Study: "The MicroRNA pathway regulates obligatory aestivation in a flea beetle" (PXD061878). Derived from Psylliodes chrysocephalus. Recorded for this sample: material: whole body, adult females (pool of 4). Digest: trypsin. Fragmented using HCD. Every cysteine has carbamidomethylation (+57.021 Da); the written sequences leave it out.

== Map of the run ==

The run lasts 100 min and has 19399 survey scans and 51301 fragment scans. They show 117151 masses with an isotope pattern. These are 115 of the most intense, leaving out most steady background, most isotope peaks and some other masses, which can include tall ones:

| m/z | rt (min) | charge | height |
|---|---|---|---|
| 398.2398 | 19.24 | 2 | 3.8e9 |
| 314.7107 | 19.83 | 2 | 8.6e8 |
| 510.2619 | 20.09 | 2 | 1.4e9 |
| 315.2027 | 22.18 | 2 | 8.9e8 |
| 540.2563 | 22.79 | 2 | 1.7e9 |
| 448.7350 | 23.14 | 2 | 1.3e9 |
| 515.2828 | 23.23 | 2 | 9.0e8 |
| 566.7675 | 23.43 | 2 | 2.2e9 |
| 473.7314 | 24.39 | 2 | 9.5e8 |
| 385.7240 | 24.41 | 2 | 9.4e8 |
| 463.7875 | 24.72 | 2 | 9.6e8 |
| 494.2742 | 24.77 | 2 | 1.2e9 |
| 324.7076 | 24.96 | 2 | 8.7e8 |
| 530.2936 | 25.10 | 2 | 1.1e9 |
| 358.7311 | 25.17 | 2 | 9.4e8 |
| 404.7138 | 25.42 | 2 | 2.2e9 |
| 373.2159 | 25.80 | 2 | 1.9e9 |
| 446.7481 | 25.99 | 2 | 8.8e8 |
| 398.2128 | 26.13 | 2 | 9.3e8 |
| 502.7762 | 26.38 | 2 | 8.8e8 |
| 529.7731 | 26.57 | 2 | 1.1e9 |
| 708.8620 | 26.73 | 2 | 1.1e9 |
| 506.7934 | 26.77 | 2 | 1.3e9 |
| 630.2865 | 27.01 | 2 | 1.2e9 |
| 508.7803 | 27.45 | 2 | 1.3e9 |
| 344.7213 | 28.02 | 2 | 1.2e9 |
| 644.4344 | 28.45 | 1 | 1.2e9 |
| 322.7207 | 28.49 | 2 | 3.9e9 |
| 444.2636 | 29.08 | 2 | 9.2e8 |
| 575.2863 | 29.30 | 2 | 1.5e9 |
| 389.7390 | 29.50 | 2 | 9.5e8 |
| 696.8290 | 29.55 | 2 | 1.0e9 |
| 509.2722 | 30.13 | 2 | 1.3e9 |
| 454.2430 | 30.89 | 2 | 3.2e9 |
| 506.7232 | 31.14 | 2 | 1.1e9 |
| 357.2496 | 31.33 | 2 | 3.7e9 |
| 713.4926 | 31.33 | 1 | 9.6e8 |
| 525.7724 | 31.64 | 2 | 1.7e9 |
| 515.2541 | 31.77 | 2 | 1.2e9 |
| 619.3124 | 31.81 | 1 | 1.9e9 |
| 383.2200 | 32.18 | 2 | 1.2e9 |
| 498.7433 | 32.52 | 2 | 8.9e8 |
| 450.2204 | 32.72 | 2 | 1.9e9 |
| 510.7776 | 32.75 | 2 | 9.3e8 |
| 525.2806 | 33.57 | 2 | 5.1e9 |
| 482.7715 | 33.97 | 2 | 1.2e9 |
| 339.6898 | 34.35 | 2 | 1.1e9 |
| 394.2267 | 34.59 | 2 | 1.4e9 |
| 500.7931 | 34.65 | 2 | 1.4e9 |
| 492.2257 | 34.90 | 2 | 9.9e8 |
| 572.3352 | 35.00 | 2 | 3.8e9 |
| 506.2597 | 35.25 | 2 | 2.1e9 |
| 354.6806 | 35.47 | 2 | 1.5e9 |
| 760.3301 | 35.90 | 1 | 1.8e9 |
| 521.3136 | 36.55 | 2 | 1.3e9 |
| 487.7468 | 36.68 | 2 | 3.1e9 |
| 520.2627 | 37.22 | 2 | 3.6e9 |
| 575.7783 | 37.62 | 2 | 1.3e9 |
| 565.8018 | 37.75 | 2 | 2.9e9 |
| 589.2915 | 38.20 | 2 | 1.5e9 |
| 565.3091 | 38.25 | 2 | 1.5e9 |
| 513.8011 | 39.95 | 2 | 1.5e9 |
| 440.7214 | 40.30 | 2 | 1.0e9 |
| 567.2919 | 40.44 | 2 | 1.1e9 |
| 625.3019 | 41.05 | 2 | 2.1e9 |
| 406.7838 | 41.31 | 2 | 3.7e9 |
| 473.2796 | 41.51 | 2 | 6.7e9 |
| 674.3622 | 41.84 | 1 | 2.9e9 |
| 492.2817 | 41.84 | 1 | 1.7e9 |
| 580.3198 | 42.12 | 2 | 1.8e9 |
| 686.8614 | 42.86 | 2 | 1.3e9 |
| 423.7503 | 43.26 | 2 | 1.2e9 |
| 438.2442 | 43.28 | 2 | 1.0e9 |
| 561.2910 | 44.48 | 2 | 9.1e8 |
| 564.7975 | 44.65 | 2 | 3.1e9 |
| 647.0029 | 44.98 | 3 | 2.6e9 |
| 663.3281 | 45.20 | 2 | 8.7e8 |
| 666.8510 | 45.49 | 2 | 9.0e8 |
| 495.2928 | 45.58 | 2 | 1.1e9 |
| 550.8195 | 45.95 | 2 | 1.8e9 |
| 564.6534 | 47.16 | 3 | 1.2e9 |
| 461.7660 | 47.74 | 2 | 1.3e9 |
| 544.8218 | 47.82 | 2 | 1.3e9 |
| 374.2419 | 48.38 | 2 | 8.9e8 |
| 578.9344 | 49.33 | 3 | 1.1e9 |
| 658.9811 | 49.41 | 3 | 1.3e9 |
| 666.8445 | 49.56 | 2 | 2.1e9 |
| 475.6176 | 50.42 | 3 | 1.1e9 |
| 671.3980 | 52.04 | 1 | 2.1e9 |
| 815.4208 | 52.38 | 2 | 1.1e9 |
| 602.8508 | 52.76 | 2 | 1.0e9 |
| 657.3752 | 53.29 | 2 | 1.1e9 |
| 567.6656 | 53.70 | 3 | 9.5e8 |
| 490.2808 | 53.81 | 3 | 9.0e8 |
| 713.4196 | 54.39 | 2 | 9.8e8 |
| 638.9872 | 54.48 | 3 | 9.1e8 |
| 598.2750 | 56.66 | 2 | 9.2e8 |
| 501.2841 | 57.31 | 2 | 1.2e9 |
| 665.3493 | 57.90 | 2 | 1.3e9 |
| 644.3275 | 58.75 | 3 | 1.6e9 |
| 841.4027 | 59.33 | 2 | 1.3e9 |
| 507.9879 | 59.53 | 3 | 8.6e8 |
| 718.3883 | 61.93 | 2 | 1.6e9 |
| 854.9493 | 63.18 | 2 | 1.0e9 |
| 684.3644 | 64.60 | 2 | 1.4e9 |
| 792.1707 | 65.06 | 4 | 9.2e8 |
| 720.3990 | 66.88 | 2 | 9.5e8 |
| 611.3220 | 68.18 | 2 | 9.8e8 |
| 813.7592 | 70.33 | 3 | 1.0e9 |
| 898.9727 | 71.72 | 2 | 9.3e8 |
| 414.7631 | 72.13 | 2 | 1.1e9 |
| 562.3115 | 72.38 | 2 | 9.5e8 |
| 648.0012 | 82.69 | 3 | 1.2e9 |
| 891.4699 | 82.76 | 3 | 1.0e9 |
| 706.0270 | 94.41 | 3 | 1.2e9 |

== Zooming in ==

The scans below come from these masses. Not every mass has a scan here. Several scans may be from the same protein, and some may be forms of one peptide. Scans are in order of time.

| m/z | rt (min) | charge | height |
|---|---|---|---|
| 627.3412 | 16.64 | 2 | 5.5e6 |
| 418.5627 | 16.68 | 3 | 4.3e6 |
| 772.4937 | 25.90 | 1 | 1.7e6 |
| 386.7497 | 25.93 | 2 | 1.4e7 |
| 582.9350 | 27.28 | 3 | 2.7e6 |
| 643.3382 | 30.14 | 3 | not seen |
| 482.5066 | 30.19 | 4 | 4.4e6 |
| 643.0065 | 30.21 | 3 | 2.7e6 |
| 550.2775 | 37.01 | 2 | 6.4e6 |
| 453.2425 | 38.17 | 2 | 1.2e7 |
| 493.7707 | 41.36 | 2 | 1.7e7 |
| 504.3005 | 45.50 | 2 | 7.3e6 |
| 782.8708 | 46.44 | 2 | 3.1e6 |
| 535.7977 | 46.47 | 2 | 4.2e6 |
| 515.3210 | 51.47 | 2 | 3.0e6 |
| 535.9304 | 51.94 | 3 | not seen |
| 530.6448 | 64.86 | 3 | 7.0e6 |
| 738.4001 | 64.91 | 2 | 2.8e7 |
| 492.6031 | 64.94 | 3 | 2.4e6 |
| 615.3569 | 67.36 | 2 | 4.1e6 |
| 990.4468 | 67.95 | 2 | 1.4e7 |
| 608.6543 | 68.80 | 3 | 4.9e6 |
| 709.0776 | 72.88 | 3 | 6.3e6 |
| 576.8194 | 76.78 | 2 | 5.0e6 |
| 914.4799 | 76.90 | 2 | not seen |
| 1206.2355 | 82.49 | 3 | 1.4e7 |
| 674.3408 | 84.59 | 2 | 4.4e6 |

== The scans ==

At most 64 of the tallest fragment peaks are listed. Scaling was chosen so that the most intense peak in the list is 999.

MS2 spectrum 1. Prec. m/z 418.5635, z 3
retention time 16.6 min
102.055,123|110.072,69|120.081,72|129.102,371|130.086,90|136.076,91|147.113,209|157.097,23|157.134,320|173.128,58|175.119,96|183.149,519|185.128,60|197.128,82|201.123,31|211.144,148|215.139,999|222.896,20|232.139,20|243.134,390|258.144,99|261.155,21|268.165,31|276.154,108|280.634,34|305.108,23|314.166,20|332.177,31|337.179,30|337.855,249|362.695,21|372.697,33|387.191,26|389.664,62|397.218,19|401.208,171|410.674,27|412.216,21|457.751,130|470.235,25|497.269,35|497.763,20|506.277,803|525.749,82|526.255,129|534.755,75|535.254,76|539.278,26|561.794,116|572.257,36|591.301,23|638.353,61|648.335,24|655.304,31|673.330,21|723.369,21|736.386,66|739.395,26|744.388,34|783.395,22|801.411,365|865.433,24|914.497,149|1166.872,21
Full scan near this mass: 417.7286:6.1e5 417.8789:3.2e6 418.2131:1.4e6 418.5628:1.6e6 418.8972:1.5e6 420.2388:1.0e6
Candidate: LEPLGPNKEEK 99%
Labelled peaks:
- E immonium, 102.055
- y1-H2O, 129.102
- y1-NH3, 130.086
- y1, 147.113
- int(PL-CO), 183.149
- int(PL), 211.144
- a2, 215.139
- b2, 243.134
- y2-H2O, 258.144
- int(PLG), 268.165
- y2, 276.154
- y9^3, 337.855
- y6^2, 372.697
- y3-H2O, 387.191
- int(GPNK), 397.218
- y7^2, 401.208
- y8^2, 457.751
- y9-H2O^2, 497.269
- y9-NH3^2, 497.763
- y9^2, 506.277
- y10-H2O^2, 561.794
- y6, 744.388
- y7-H2O, 783.395
- y7, 801.411
- y8, 914.497

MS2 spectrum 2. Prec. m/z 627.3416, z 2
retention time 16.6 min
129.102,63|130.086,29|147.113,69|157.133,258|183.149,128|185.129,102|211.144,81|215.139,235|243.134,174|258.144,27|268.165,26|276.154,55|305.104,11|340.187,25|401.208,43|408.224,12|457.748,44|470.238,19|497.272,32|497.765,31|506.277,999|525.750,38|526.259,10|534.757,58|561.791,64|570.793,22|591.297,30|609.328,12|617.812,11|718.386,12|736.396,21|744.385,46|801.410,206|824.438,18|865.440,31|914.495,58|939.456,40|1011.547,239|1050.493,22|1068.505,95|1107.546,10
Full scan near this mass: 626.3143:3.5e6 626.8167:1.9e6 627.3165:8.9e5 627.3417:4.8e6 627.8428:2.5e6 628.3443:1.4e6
The same neutral mass as scan 1, in a different charge state and at about the same time. Shared peaks include that scan's y1, y2, y6, y7, y7^2, y8, y8^2 and y9^2.
Candidate: LEPLGPNKEEK 99%
Labelled peaks:
- y1-H2O, 129.102
- y1-NH3, 130.086
- y1, 147.113
- int(PL-CO), 183.149
- int(PL), 211.144
- a2, 215.139
- b2, 243.134
- y2-H2O, 258.144
- int(PLG), 268.165
- y2, 276.154
- b3, 340.187
- y7^2, 401.208
- y8^2, 457.748
- y9-H2O^2, 497.272
- y9-NH3^2, 497.765
- y9^2, 506.277
- y10-H2O^2, 561.791
- y10^2, 570.793
- y6, 744.385
- y7, 801.410
- y8, 914.495
- y9, 1011.547

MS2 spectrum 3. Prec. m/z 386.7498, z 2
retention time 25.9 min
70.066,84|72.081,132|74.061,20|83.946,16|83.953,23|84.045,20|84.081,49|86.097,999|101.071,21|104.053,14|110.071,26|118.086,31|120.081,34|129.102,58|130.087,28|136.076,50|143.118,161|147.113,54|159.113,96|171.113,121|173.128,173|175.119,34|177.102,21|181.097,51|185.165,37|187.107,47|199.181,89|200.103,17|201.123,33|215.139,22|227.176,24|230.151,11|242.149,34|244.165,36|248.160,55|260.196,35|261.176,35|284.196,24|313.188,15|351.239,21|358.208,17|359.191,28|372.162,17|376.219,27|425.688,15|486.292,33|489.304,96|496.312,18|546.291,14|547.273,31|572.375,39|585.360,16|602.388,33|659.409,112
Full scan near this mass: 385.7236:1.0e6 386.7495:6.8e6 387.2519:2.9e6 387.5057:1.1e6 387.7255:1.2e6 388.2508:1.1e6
Candidate: LGILQTK 99%
Labelled peaks:
- T immonium, 74.061
- Q-NH3 immonium, 84.045
- K-NH3 immonium, 84.081
- L/I immonium, 86.097
- Q immonium, 101.071
- y1-H2O, 129.102
- y1-NH3, 130.087
- a2, 143.118
- y1, 147.113
- b2, 171.113
- int(IL-CO), 199.181
- int(IL), 227.176
- y2-H2O, 230.151
- int(LQ), 242.149
- y2, 248.160
- b3, 284.196
- y3-H2O, 358.208
- y3-NH3, 359.191
- y3, 376.219
- y4, 489.304
- y5-NH3, 585.360
- y5, 602.388
- y6, 659.409

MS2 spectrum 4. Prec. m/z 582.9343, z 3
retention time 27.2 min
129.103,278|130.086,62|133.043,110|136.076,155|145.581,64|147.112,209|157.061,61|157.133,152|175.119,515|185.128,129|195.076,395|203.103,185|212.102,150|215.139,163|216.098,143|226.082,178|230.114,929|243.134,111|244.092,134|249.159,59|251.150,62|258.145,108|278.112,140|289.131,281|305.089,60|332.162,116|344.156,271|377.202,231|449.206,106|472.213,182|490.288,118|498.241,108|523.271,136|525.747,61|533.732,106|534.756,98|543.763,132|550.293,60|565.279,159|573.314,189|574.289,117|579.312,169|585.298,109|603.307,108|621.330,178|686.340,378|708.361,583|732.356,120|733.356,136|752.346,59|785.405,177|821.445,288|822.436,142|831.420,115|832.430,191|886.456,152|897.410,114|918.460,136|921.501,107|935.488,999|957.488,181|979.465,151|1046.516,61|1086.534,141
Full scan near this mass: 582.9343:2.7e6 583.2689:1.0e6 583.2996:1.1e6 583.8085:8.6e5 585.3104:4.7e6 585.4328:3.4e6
Candidate: NECSGLEATVTICHR 99%
Labelled peaks:
- C(cam) immonium, 133.043
- y1, 175.119
- a2, 216.098
- b2-H2O, 226.082
- b2, 244.092
- int(SGL), 258.145
- int(CSG), 305.089
- y3, 472.213
- y9-H2O^2, 534.756
- y9^2, 543.763
- y4, 585.298
- y5, 686.340
- y13^2, 752.346
- y6, 785.405
- y7, 886.456
- y8, 957.488
- y9, 1086.534
Probable second peptide in the scan: LAM(+15.99)VEADLER [z=2] - b2 185.128, b3 332.162, y5 603.307, y6 732.356, y7 831.420

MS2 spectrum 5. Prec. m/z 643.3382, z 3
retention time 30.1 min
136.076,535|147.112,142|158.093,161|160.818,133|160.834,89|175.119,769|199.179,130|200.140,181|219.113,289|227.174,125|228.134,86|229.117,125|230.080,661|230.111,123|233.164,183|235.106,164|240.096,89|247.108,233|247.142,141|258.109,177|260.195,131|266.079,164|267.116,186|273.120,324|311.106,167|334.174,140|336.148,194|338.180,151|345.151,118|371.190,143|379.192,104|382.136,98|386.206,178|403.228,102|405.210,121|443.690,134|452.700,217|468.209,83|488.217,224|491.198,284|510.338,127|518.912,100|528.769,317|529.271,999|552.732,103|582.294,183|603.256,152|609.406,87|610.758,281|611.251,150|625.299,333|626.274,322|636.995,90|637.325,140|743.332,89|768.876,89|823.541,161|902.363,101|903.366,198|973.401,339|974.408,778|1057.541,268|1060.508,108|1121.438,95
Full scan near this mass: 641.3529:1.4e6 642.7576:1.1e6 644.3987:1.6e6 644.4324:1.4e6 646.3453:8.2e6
Candidate: HSEHPTTNAETLVHLLK at M+1 99%
Labelled peaks:
- y1, 147.112
- y2, 260.195
- b6-H2O^2, 336.148
- b6^2, 345.151
- b8-H2O^2, 443.690
- b8^2, 452.700
- b9^2, 488.217
- b4, 491.198
- y4, 510.338
- b10^2, 552.732
- b11^2, 603.256
- y5, 609.406
- p-H2O^3, 636.995
- p-NH3^3, 637.325
- y7, 823.541

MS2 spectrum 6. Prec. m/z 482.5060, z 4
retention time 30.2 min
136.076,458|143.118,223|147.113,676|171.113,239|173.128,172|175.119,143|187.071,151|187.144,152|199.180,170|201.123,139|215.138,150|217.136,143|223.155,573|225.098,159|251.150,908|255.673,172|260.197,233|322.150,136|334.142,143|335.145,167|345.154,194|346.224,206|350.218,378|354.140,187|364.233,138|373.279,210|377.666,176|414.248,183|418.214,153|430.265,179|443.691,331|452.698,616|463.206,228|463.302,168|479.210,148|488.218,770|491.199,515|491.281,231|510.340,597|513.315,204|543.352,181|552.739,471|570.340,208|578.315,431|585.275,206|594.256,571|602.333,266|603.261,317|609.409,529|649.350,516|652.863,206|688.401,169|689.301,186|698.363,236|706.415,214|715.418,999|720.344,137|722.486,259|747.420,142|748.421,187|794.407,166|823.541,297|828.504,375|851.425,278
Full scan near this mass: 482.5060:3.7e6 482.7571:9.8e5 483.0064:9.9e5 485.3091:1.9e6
Candidate: HSEHPTTNAETLVHLLK 99%
Labelled peaks:
- y1, 147.113
- y3^2, 187.144
- int(TL), 215.138
- b2, 225.098
- y4^2, 255.673
- y2, 260.197
- b6^2, 345.154
- int(LVH), 350.218
- b3, 354.140
- y3, 373.279
- b8-H2O^2, 443.691
- b8^2, 452.698
- a4, 463.206
- int(LVHL), 463.302
- b9-H2O^2, 479.210
- b9^2, 488.218
- b4, 491.199
- y4, 510.340
- b10^2, 552.739
- b11-H2O^2, 594.256
- b11^2, 603.261
- y5, 609.409
- b6, 689.301
- y6, 722.486
- y7, 823.541
Probable second peptide in the scan: HLLGPLGMK [z=2] - b2 251.150, b3 364.233, y6 602.333, y7 715.418, y8 828.504

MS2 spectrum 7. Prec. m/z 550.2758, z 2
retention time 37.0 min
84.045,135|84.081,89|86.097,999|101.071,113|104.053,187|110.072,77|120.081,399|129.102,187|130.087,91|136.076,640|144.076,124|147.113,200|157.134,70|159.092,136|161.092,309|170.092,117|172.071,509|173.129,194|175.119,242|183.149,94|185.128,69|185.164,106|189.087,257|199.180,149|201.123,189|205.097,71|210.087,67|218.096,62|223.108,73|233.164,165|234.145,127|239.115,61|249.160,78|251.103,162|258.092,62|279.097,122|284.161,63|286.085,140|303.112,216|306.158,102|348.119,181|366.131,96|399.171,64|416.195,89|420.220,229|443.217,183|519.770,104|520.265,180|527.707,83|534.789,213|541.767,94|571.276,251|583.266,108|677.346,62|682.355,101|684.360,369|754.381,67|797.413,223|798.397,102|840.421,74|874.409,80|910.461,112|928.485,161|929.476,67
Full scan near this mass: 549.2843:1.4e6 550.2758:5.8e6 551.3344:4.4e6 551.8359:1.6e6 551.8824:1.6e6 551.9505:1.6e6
Candidate: TSIDYVWSK at M+1 75%
Labelled peaks:
- K-NH3 immonium, 84.081
- L/I immonium, 86.097
- y1-H2O, 129.102
- y1-NH3, 130.087
- Y immonium, 136.076
- y1, 147.113
- W immonium, 159.092
- a2, 161.092
- b2, 189.087
- y2, 234.145
- b3-H2O, 284.161
- y3, 420.220
- y5, 682.355
- y7, 910.461

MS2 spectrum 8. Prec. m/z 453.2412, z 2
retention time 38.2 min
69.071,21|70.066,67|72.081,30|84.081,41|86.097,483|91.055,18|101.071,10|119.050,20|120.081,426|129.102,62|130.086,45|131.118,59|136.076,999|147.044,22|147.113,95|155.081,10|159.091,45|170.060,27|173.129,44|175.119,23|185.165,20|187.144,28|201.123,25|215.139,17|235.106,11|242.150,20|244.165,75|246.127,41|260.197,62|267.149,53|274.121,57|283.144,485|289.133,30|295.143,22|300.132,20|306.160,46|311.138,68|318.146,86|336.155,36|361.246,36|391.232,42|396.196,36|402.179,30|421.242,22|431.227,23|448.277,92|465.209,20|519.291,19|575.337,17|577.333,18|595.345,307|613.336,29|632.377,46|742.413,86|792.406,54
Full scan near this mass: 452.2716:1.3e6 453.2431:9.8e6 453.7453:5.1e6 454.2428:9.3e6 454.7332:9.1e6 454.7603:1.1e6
Candidate: YFFSTIK 99%
Labelled peaks:
- K-NH3 immonium, 84.081
- L/I immonium, 86.097
- F immonium, 120.081
- y1-H2O, 129.102
- y1-NH3, 130.086
- Y immonium, 136.076
- y1, 147.113
- int(TI-CO), 187.144
- int(TI), 215.139
- int(FS), 235.106
- y2, 260.197
- int(FF-CO), 267.149
- a2, 283.144
- int(FF), 295.143
- b2, 311.138
- int(FST-H2O), 318.146
- int(FST), 336.155
- y3, 361.246
- y4, 448.277
- y5-H2O, 577.333
- y5, 595.345
- y6, 742.413

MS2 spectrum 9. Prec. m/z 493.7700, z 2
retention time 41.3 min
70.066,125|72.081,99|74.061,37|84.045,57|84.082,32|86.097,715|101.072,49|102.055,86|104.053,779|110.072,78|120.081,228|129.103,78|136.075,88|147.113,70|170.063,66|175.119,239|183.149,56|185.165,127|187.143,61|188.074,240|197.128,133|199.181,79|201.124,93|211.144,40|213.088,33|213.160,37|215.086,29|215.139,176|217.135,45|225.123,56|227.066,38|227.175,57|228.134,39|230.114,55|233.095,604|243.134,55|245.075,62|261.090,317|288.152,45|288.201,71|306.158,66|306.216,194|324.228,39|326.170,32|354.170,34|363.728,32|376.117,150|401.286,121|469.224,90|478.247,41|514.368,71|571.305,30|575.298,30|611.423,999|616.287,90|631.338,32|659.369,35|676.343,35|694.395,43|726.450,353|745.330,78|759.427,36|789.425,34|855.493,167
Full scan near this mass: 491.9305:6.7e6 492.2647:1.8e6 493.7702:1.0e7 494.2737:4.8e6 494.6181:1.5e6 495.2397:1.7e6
Candidate: MEDPILLR 99%
Labelled peaks:
- P immonium, 70.066
- E-H2O immonium, 84.045
- L/I immonium, 86.097
- E immonium, 102.055
- M immonium, 104.053
- y1, 175.119
- int(PI-CO), 183.149
- int(IL-CO), 199.181
- int(PI), 211.144
- int(DP), 213.088
- int(ED-H2O), 227.066
- int(IL), 227.175
- a2, 233.095
- int(ED), 245.075
- b2, 261.090
- y2, 288.201
- y5^2, 306.216
- int(PIL), 324.228
- int(DPI), 326.170
- y6^2, 363.728
- b3, 376.117
- y3, 401.286
- y4, 514.368
- y5, 611.423
- y6, 726.450
- y7, 855.493

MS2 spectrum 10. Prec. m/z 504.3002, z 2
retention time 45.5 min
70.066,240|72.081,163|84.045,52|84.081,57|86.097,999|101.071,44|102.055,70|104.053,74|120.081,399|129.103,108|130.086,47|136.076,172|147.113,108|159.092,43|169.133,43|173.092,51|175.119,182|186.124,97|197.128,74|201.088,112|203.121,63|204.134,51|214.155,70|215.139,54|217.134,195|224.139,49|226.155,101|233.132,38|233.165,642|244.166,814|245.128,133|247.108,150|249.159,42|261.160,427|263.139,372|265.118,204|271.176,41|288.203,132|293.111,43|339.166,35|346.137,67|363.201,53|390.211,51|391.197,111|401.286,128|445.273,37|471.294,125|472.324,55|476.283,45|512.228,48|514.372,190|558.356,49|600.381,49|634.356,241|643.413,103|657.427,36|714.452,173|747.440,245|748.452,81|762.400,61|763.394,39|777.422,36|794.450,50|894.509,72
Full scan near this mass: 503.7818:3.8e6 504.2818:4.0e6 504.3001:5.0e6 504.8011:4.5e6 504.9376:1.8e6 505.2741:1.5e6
Candidate: IFIYGGIPK 99%
Labelled peaks:
- P immonium, 70.066
- K-NH3 immonium, 84.081
- L/I immonium, 86.097
- F immonium, 120.081
- y1-H2O, 129.103
- y1-NH3, 130.086
- Y immonium, 136.076
- y1, 147.113
- y2-H2O, 226.155
- a2, 233.165
- y2, 244.166
- b2, 261.160
- int(IYGG), 391.197
- y5, 471.294
- y6, 634.356
- y7, 747.440
- y8, 894.509
Probable second peptide in the scan: EYAELLLR [z=2] - y1 175.119, y2 288.203, b2 293.111, y3 401.286, y4 514.372, y5 643.413, y6 714.452

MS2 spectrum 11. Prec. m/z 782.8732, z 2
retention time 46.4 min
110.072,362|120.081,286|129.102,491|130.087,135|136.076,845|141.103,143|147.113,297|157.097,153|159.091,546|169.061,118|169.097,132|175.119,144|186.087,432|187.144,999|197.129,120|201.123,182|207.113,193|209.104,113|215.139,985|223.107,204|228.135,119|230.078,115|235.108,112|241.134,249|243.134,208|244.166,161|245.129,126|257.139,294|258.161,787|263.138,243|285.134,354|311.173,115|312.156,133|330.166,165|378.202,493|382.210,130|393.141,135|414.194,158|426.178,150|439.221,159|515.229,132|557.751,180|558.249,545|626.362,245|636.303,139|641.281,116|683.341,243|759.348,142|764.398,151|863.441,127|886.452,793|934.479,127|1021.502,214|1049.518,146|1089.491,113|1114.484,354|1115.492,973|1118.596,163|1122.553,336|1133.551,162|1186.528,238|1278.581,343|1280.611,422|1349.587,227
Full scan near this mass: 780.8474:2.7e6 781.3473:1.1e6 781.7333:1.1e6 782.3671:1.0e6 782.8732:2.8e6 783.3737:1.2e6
Candidate: WVNDYPGLDEEVK at M+1 70%
Labelled peaks:
- y1-H2O, 129.102
- y1-NH3, 130.087
- Y immonium, 136.076
- y1, 147.113
- W immonium, 159.091
- a2, 258.161
- int(NDY), 393.141
- b4, 515.229
- int(PGLDEE), 641.281
- y8, 886.452
- y9, 1049.518
- y11, 1278.581

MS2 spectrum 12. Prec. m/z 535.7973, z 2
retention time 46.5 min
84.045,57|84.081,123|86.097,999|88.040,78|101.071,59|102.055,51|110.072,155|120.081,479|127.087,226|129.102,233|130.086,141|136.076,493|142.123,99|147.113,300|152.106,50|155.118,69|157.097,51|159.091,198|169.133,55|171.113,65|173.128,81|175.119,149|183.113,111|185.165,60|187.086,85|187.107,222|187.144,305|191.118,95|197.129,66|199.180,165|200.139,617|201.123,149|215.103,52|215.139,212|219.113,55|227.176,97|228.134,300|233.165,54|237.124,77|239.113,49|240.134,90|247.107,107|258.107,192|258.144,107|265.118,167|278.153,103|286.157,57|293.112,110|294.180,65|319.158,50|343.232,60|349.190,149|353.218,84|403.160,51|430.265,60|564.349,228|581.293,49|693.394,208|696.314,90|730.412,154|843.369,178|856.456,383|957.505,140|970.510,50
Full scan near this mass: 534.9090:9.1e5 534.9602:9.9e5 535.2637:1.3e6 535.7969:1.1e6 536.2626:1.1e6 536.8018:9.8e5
Candidate: LTYEYLLR 99%
Labelled peaks:
- E-H2O immonium, 84.045
- L/I immonium, 86.097
- E immonium, 102.055
- Y immonium, 136.076
- y1, 175.119
- a2, 187.144
- b2-H2O, 197.129
- b2, 215.139
- y4, 564.349
- y5, 693.394
- y6, 856.456
- y7, 957.505

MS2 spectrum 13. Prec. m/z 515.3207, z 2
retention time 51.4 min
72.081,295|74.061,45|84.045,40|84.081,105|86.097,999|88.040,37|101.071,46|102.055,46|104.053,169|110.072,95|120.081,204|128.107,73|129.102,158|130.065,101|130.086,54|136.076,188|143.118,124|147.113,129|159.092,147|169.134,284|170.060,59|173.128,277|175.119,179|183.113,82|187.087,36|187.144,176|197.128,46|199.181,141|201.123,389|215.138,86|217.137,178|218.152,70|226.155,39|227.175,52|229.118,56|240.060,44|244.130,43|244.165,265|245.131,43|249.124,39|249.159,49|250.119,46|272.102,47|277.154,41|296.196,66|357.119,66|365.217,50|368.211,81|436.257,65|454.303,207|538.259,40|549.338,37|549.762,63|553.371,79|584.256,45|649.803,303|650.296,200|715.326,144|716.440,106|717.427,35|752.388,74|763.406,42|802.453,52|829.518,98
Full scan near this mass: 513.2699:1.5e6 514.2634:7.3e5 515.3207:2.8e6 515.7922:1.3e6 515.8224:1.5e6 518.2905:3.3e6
Candidate: VTLYVPLPK 99%
Labelled peaks:
- V immonium, 72.081
- T immonium, 74.061
- K-NH3 immonium, 84.081
- L/I immonium, 86.097
- y1-H2O, 129.102
- y1-NH3, 130.086
- Y immonium, 136.076
- y1, 147.113
- int(VP-CO), 169.134
- a2, 173.128
- b2-H2O, 183.113
- int(TL-CO), 187.144
- int(VP), 197.128
- b2, 201.123
- int(TL), 215.138
- y2-H2O, 226.155
- y2, 244.165
- int(LY-CO), 249.159
- int(LY), 277.154
- b3-H2O, 296.196
- y4, 454.303
- y5, 553.371
- y6, 716.440
- y7, 829.518
Probable second peptide in the scan: ILGHDNIMTIAFAK [z=3] - y2 218.152, b2 227.175, y3 365.217, y4 436.257, y5 549.338, b7 763.406

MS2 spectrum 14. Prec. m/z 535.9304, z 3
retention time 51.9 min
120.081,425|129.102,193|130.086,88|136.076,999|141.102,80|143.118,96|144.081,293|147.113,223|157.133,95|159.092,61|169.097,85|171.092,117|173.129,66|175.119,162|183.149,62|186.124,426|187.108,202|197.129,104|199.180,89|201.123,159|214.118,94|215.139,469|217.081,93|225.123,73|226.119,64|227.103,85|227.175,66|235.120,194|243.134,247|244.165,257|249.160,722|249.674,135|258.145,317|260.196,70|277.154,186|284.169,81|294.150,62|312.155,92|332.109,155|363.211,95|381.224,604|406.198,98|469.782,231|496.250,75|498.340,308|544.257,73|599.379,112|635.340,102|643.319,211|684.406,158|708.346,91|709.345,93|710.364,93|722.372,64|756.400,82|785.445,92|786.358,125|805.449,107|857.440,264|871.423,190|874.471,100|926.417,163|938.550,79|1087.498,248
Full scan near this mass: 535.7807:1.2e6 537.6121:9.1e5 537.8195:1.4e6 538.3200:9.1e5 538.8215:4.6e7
Candidate: YIEISEDIFDPHK 99%
Labelled peaks:
- F immonium, 120.081
- y1-H2O, 129.102
- y1-NH3, 130.086
- Y immonium, 136.076
- y1, 147.113
- a2, 249.160
- b2, 277.154
- y2, 284.169
- int(SED), 332.109
- y3-H2O, 363.211
- y3, 381.224
- b3, 406.198
- y4, 496.250
- y9^2, 544.257
- y5, 643.319
- y6, 756.400
- y7, 871.423
- y9, 1087.498

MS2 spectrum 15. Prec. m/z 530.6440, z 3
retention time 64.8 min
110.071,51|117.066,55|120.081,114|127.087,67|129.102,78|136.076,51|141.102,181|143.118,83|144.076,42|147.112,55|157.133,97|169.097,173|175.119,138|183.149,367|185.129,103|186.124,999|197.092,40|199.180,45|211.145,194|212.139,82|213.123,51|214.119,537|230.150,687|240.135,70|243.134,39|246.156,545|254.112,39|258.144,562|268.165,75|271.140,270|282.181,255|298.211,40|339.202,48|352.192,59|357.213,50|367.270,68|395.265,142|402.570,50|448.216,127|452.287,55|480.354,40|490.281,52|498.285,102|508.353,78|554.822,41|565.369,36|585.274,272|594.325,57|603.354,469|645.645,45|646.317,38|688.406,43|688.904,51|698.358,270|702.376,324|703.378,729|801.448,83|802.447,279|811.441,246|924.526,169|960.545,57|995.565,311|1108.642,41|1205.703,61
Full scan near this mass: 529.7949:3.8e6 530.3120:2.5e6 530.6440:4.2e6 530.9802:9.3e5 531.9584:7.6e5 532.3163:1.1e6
Candidate: NVGLPIALLLHSDAR at M+1 99%
Labelled peaks:
- H immonium, 110.071
- int(IA-CO), 157.133
- y1, 175.119
- int(LP-CO), 183.149
- int(IA), 185.129
- a2, 186.124
- b2-NH3, 197.092
- int(LP), 211.145
- b2, 214.119
- y2, 246.156
- b3-NH3, 254.112
- int(GLP), 268.165
- b3, 271.140
- int(PIA), 282.181
- int(IAL), 298.211
- int(LPIA), 395.265
- y4, 448.216
- y9^2, 498.285
- int(PIALL), 508.353
- y10^2, 554.822
- y5, 585.274
- y11^2, 603.354
- y13^2, 688.406
- y13^2 isotope, 688.904
- y6, 698.358
- y7, 811.441
- y8, 924.526
- y9, 995.565
- y10, 1108.642
- y11, 1205.703

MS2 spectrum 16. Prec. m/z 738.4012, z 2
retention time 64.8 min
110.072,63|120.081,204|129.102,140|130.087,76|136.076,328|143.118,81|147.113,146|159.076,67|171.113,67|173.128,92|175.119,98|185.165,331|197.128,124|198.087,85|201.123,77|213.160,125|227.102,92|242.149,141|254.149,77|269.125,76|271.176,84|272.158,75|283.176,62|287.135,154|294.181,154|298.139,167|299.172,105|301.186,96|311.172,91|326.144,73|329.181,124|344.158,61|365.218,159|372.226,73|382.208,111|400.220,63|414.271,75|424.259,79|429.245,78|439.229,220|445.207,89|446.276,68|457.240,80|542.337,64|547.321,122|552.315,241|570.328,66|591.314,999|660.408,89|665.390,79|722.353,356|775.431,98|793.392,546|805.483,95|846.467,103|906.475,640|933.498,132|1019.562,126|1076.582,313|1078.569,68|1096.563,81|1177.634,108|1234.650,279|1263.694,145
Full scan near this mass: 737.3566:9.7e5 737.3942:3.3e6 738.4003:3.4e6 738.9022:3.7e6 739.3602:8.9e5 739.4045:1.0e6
Candidate: GAIGTGILAMPEAFK 99%
Labelled peaks:
- F immonium, 120.081
- y1-H2O, 129.102
- y1-NH3, 130.087
- int(IG-CO), 143.118
- y1, 147.113
- int(GT), 159.076
- int(IG), 171.113
- int(PE), 227.102
- b3, 242.149
- int(IGT-H2O), 254.149
- a4, 271.176
- int(IGT), 272.158
- y2, 294.181
- int(PEA), 298.139
- b4, 299.172
- int(IGTG), 329.181
- y3, 365.218
- a5, 372.226
- b5-H2O, 382.208
- b5, 400.220
- a6, 429.245
- b6-H2O, 439.229
- int(PEAF), 445.207
- b6, 457.240
- b7-H2O, 552.315
- b7, 570.328
- y5, 591.314
- y6, 722.353
- y7, 793.392
- y8, 906.475
- y9, 1019.562
- y10, 1076.582
- y11, 1177.634
- y12, 1234.650

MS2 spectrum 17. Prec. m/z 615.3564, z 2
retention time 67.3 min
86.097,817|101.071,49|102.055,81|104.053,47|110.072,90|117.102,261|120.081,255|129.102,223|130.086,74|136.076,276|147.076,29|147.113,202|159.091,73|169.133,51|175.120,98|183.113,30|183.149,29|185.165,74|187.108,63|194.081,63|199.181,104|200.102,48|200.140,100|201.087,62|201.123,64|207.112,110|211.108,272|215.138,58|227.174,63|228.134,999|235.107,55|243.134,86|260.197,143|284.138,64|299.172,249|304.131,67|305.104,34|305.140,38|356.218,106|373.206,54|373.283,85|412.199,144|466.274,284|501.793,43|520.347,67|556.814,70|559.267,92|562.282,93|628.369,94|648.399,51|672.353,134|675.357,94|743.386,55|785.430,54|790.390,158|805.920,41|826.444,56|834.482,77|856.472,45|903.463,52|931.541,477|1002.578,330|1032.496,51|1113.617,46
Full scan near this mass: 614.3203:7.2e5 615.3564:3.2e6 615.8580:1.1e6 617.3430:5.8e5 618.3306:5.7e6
Candidate: VQAPWQFLIK 99%
Labelled peaks:
- L/I immonium, 86.097
- Q immonium, 101.071
- F immonium, 120.081
- y1-H2O, 129.102
- y1-NH3, 130.086
- y1, 147.113
- W immonium, 159.091
- int(LI-CO), 199.181
- int(QA), 200.102
- a2, 200.140
- b2-NH3, 211.108
- int(LI), 227.174
- b2, 228.134
- y2, 260.197
- int(PW), 284.138
- b3, 299.172
- y3, 373.283
- int(PWQ), 412.199
- y7^2, 466.274
- y8^2, 501.793
- y4, 520.347
- int(PWQF), 559.267
- int(PWQFL), 672.353
- int(PWQFLI), 785.430
- y6, 834.482
- y7, 931.541
- y8, 1002.578
- y9-NH3, 1113.617

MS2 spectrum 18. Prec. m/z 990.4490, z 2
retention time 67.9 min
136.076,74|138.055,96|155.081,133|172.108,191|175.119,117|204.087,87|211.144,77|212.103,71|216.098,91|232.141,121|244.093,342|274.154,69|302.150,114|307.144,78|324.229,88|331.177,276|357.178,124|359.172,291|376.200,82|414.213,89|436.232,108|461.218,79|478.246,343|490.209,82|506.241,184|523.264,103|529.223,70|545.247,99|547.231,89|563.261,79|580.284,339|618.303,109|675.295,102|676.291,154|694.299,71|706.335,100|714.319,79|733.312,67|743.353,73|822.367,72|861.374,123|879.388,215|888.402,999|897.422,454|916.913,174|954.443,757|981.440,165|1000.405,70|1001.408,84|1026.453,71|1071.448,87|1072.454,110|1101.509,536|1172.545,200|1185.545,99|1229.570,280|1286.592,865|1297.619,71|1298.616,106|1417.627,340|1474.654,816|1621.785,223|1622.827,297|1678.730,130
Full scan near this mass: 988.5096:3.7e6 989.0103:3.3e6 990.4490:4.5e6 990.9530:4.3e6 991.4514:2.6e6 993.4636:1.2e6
Candidate: unassigned

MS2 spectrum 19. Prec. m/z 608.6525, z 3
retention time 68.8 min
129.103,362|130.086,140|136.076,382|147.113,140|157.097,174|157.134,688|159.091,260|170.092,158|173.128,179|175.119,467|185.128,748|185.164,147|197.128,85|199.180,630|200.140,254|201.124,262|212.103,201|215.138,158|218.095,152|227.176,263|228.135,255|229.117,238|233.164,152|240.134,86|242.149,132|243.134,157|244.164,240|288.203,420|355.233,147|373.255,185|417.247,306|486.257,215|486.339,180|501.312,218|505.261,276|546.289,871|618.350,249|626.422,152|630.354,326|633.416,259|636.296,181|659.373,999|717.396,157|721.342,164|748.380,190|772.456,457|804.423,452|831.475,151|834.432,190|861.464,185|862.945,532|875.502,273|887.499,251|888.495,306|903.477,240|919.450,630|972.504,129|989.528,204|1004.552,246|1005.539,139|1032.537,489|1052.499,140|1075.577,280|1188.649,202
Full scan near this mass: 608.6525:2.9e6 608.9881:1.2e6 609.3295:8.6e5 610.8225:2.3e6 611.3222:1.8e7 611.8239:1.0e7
Candidate: VGPNMHLATMLLEEIR 99%
Labelled peaks:
- a2, 129.103
- b2, 157.097
- y1, 175.119
- y2, 288.203
- y3, 417.247
- y4, 546.289
- b6, 636.296
- y5, 659.373
- y6, 772.456
- y14^2, 834.432
- y15^2, 862.945
- y8, 1004.552
- b10, 1052.499
- y9, 1075.577
- y10, 1188.649
Probable second peptide in the scan: ALLDWLEQTK [z=2] - y1 147.113, b2 185.128, y4 505.261, y5 618.350, y6 804.423, y7 919.450, y8 1032.537

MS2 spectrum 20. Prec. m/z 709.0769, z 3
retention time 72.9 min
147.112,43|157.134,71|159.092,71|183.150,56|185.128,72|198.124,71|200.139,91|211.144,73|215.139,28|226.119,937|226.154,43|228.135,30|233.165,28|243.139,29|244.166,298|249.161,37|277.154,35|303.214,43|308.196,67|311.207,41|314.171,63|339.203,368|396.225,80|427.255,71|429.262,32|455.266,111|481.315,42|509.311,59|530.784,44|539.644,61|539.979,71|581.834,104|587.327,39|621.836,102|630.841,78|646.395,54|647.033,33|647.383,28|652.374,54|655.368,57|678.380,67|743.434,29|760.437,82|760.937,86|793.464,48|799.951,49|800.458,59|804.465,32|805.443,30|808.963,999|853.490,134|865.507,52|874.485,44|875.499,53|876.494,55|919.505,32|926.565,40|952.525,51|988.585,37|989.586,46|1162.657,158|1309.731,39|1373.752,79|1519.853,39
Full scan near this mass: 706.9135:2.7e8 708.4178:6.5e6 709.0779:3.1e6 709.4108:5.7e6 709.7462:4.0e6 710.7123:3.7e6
Candidate: GIPQIPPIFPLGNHSLSLPK 90%
Labelled peaks:
- y1, 147.112
- y2-H2O, 226.154
- y2, 244.166
- int(IPP), 308.196
- int(IPQ), 339.203
- b4, 396.225
- y4-NH3, 427.255
- int(PPIF), 455.266
- a5, 481.315
- b5, 509.311
- y11^2, 581.834
- int(PQIPPI), 646.395
- y18^3, 652.374
- y12^2, 655.368
- y14^2, 760.437
- y14^2 isotope, 760.937
- y15-H2O^2, 799.951
- y15-NH3^2, 800.458
- y15^2, 808.963
- y16^2, 865.507
- y9, 952.525
- y11, 1162.657
- y12, 1309.731
- y14, 1519.853

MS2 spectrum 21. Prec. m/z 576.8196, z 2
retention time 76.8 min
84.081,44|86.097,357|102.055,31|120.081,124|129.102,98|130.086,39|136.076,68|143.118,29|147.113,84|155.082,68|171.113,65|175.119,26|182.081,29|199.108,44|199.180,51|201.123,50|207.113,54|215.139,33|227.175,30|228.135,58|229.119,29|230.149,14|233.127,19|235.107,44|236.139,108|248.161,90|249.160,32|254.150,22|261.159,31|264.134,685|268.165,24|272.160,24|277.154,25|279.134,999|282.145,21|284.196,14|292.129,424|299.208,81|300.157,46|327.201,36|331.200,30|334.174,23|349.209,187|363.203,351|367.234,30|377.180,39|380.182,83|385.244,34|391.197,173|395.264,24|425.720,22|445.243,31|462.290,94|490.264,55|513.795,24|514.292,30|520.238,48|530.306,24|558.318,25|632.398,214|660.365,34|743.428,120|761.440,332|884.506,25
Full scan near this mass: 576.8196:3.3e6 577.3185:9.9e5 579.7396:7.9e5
Candidate: LGGVYLGLTPY 99%
Labelled peaks:
- L/I immonium, 86.097
- Y immonium, 136.076
- a2, 143.118
- b2, 171.113
- y1, 182.081
- b3, 228.135
- int(GLT-H2O), 254.150
- int(GLT), 272.160
- y2, 279.134
- int(LGL), 284.196
- a4, 299.208
- b4, 327.201
- int(YLG), 334.174
- int(GGVY), 377.180
- y3, 380.182
- int(LGLT), 385.244
- b5, 490.264
- b7, 660.365

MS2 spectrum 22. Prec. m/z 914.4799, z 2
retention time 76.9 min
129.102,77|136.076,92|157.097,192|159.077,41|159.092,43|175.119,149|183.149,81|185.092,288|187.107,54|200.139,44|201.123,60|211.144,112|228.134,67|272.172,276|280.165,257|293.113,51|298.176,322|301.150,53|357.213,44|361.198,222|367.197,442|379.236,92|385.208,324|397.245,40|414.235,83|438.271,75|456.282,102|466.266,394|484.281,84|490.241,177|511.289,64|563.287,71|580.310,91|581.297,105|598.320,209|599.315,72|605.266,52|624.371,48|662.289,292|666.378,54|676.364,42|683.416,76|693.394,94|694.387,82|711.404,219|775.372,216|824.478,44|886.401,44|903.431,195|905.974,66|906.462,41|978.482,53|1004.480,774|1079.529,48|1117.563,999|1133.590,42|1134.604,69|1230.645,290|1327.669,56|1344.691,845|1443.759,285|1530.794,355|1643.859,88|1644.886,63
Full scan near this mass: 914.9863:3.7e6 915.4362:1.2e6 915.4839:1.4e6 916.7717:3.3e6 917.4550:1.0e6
Candidate: SPLSVNIITQLGDEWR 99%
Labelled peaks:
- a2, 157.097
- W immonium, 159.092
- y1, 175.119
- int(PL-CO), 183.149
- b2, 185.092
- int(SV), 187.107
- int(NI-CO), 200.139
- int(LS), 201.123
- int(PL), 211.144
- int(NI), 228.134
- b3-H2O, 280.165
- b3, 298.176
- int(SVN), 301.150
- a4, 357.213
- y2, 361.198
- b4-H2O, 367.197
- b4, 385.208
- int(PLSV), 397.245
- int(LSVN), 414.235
- a5, 456.282
- b5-H2O, 466.266
- b5, 484.281
- y3, 490.241
- int(PLSVN), 511.289
- b6-H2O, 580.310
- b6-NH3, 581.297
- b6, 598.320
- y4, 605.266
- int(PLSVNI), 624.371
- y5, 662.289
- b7-H2O, 693.394
- b7, 711.404
- y6, 775.372
- y7-NH3, 886.401
- y7, 903.431
- p-NH3^2, 905.974
- y8, 1004.480
- y9, 1117.563
- y10, 1230.645
- y11-NH3, 1327.669
- y11, 1344.691
- y12, 1443.759
- y13, 1530.794

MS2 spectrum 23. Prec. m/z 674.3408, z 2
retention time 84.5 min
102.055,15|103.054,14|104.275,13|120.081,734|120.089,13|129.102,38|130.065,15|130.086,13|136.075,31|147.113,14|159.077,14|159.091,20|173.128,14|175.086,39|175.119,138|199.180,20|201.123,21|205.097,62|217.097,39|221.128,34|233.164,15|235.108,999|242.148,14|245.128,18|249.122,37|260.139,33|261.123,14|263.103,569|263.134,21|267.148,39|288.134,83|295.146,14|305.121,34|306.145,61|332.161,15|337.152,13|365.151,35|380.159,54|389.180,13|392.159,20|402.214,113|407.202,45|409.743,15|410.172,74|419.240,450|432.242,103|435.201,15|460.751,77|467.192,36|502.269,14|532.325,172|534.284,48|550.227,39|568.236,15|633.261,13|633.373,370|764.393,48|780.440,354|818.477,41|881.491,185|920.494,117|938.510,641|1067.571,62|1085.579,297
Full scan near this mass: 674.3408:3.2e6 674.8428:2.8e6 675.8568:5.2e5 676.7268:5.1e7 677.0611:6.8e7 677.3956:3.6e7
Candidate: DFFGTFTLPFR 99%
Labelled peaks:
- F immonium, 120.081
- int(GT), 159.077
- y1, 175.119
- int(FG), 205.097
- int(TF-CO), 221.128
- a2, 235.108
- int(PF), 245.128
- int(TF), 249.122
- b2, 263.103
- int(FF-CO), 267.148
- int(FGT-H2O), 288.134
- int(FF), 295.146
- int(FGT), 306.145
- b3-H2O, 392.159
- y3-NH3, 402.214
- b3, 410.172
- y3, 419.240
- y7-H2O^2, 432.242
- y8-H2O^2, 460.751
- b4, 467.192
- y4, 532.325
- y9-H2O^2, 534.284
- b5-H2O, 550.227
- b5, 568.236
- y5, 633.373
- y6, 780.440
- y7, 881.491
- y8-H2O, 920.494
- y8, 938.510
- y9-H2O, 1067.571
- y9, 1085.579

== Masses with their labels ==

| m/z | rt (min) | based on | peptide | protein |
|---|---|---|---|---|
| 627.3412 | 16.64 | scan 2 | LEPLGPNKEEK | Amino acid transporter transmembrane domain-containing protein (A0A9P0G3U7) |
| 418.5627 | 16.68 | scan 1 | LEPLGPNKEEK | Amino acid transporter transmembrane domain-containing protein (A0A9P0G3U7) |
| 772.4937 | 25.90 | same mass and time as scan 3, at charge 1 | LGILQTK | Cytochrome P450 (A0A9P0DF42) |
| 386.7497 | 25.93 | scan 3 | LGILQTK | Cytochrome P450 (A0A9P0DF42) |
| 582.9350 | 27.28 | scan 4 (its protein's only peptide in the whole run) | NECSGLEATVTICHR | methenyltetrahydrofolate cyclohydrolase (A0A9P0GE35) (rests on one peptide) |
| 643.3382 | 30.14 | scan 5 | HSEHPTTNAETLVHLLK at M+1 | Amino acid transporter transmembrane domain-containing protein (A0A9P0G3U7) |
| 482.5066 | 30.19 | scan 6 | HSEHPTTNAETLVHLLK | Amino acid transporter transmembrane domain-containing protein (A0A9P0G3U7) |
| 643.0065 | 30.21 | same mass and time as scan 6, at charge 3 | HSEHPTTNAETLVHLLK | Amino acid transporter transmembrane domain-containing protein (A0A9P0G3U7) |
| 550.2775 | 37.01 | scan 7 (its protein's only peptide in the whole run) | TSIDYVWSK at M+1 (uncertain) | Small ribosomal subunit protein mS29 (A0A9P0CJF7), if the peptide is right (rests on one peptide) |
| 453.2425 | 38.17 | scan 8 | YFFSTIK | Cytochrome P450 (A0A9P0DF42) |
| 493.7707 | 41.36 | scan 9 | MEDPILLR | Cytochrome P450 (A0A9P0DF42) |
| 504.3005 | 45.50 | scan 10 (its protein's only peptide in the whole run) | IFIYGGIPK | Small ribosomal subunit protein mS29 (A0A9P0CJF7) (rests on one peptide) |
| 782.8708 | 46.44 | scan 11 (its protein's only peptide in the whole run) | WVNDYPGLDEEVK at M+1 (uncertain) | Small ribosomal subunit protein mS29 (A0A9P0CJF7), if the peptide is right (rests on one peptide) |
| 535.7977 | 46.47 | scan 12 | LTYEYLLR | Amino acid transporter transmembrane domain-containing protein (A0A9P0G3U7) |
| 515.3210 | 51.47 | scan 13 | VTLYVPLPK | CRAL-TRIO domain-containing protein (A0A9P0CRS5) |
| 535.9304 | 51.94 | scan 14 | YIEISEDIFDPHK | CRAL-TRIO domain-containing protein (A0A9P0CRS5) |
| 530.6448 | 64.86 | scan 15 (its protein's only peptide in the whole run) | NVGLPIALLLHSDAR at M+1 | methenyltetrahydrofolate cyclohydrolase (A0A9P0GE35) (rests on one peptide) |
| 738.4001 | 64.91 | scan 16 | GAIGTGILAMPEAFK | Amino acid transporter transmembrane domain-containing protein (A0A9P0G3U7) |
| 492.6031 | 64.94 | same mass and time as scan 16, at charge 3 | GAIGTGILAMPEAFK | Amino acid transporter transmembrane domain-containing protein (A0A9P0G3U7) |
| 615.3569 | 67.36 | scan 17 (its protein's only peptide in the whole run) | VQAPWQFLIK | FAD dependent oxidoreductase domain-containing protein (A0A9P0CXH2) (rests on one peptide) |
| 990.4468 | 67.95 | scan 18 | unknown | - |
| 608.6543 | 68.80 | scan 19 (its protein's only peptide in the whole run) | VGPNMHLATMLLEEIR | Dynein assembly factor 1, axonemal homolog (A0A9P0GKZ9) (rests on one peptide) |
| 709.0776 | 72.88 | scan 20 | GIPQIPPIFPLGNHSLSLPK | Cytochrome P450 (A0A9P0DF42) |
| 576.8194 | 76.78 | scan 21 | LGGVYLGLTPY | Cytochrome P450 (A0A9P0DF42) |
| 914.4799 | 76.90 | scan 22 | SPLSVNIITQLGDEWR | Cytochrome P450 (A0A9P0DF42) |
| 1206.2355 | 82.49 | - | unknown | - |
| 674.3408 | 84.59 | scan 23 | DFFGTFTLPFR | Cytochrome P450 (A0A9P0DF42) |

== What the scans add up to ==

- Scans 1, 2, 5, 6, 12 and 16: 4 peptides of Amino acid transporter transmembrane domain-containing protein (PSYICH_LOCUS2572, A0A9P0G3U7). These scans cover residues 10-20, 40-71 and 364-371 of its 462 residues.
- Scans 3, 8, 9, 20, 21, 22 and 23: 7 peptides of Cytochrome P450 (PSYICH_LOCUS15436, A0A9P0DF42). These scans cover residues 37-56, 78-88, 119-134, 151-157, 217-227, 447-453 and 486-493 of its 498 residues.
- Scans 4 and 15: 2 peptides of methenyltetrahydrofolate cyclohydrolase (PSYICH_LOCUS10215, A0A9P0GE35). These scans cover residues 207-236 of its 339 residues.
- Scans 13 and 14: 2 peptides of CRAL-TRIO domain-containing protein (PSYICH_LOCUS9065, A0A9P0CRS5). These scans cover residues 100-108 and 121-133 of its 304 residues.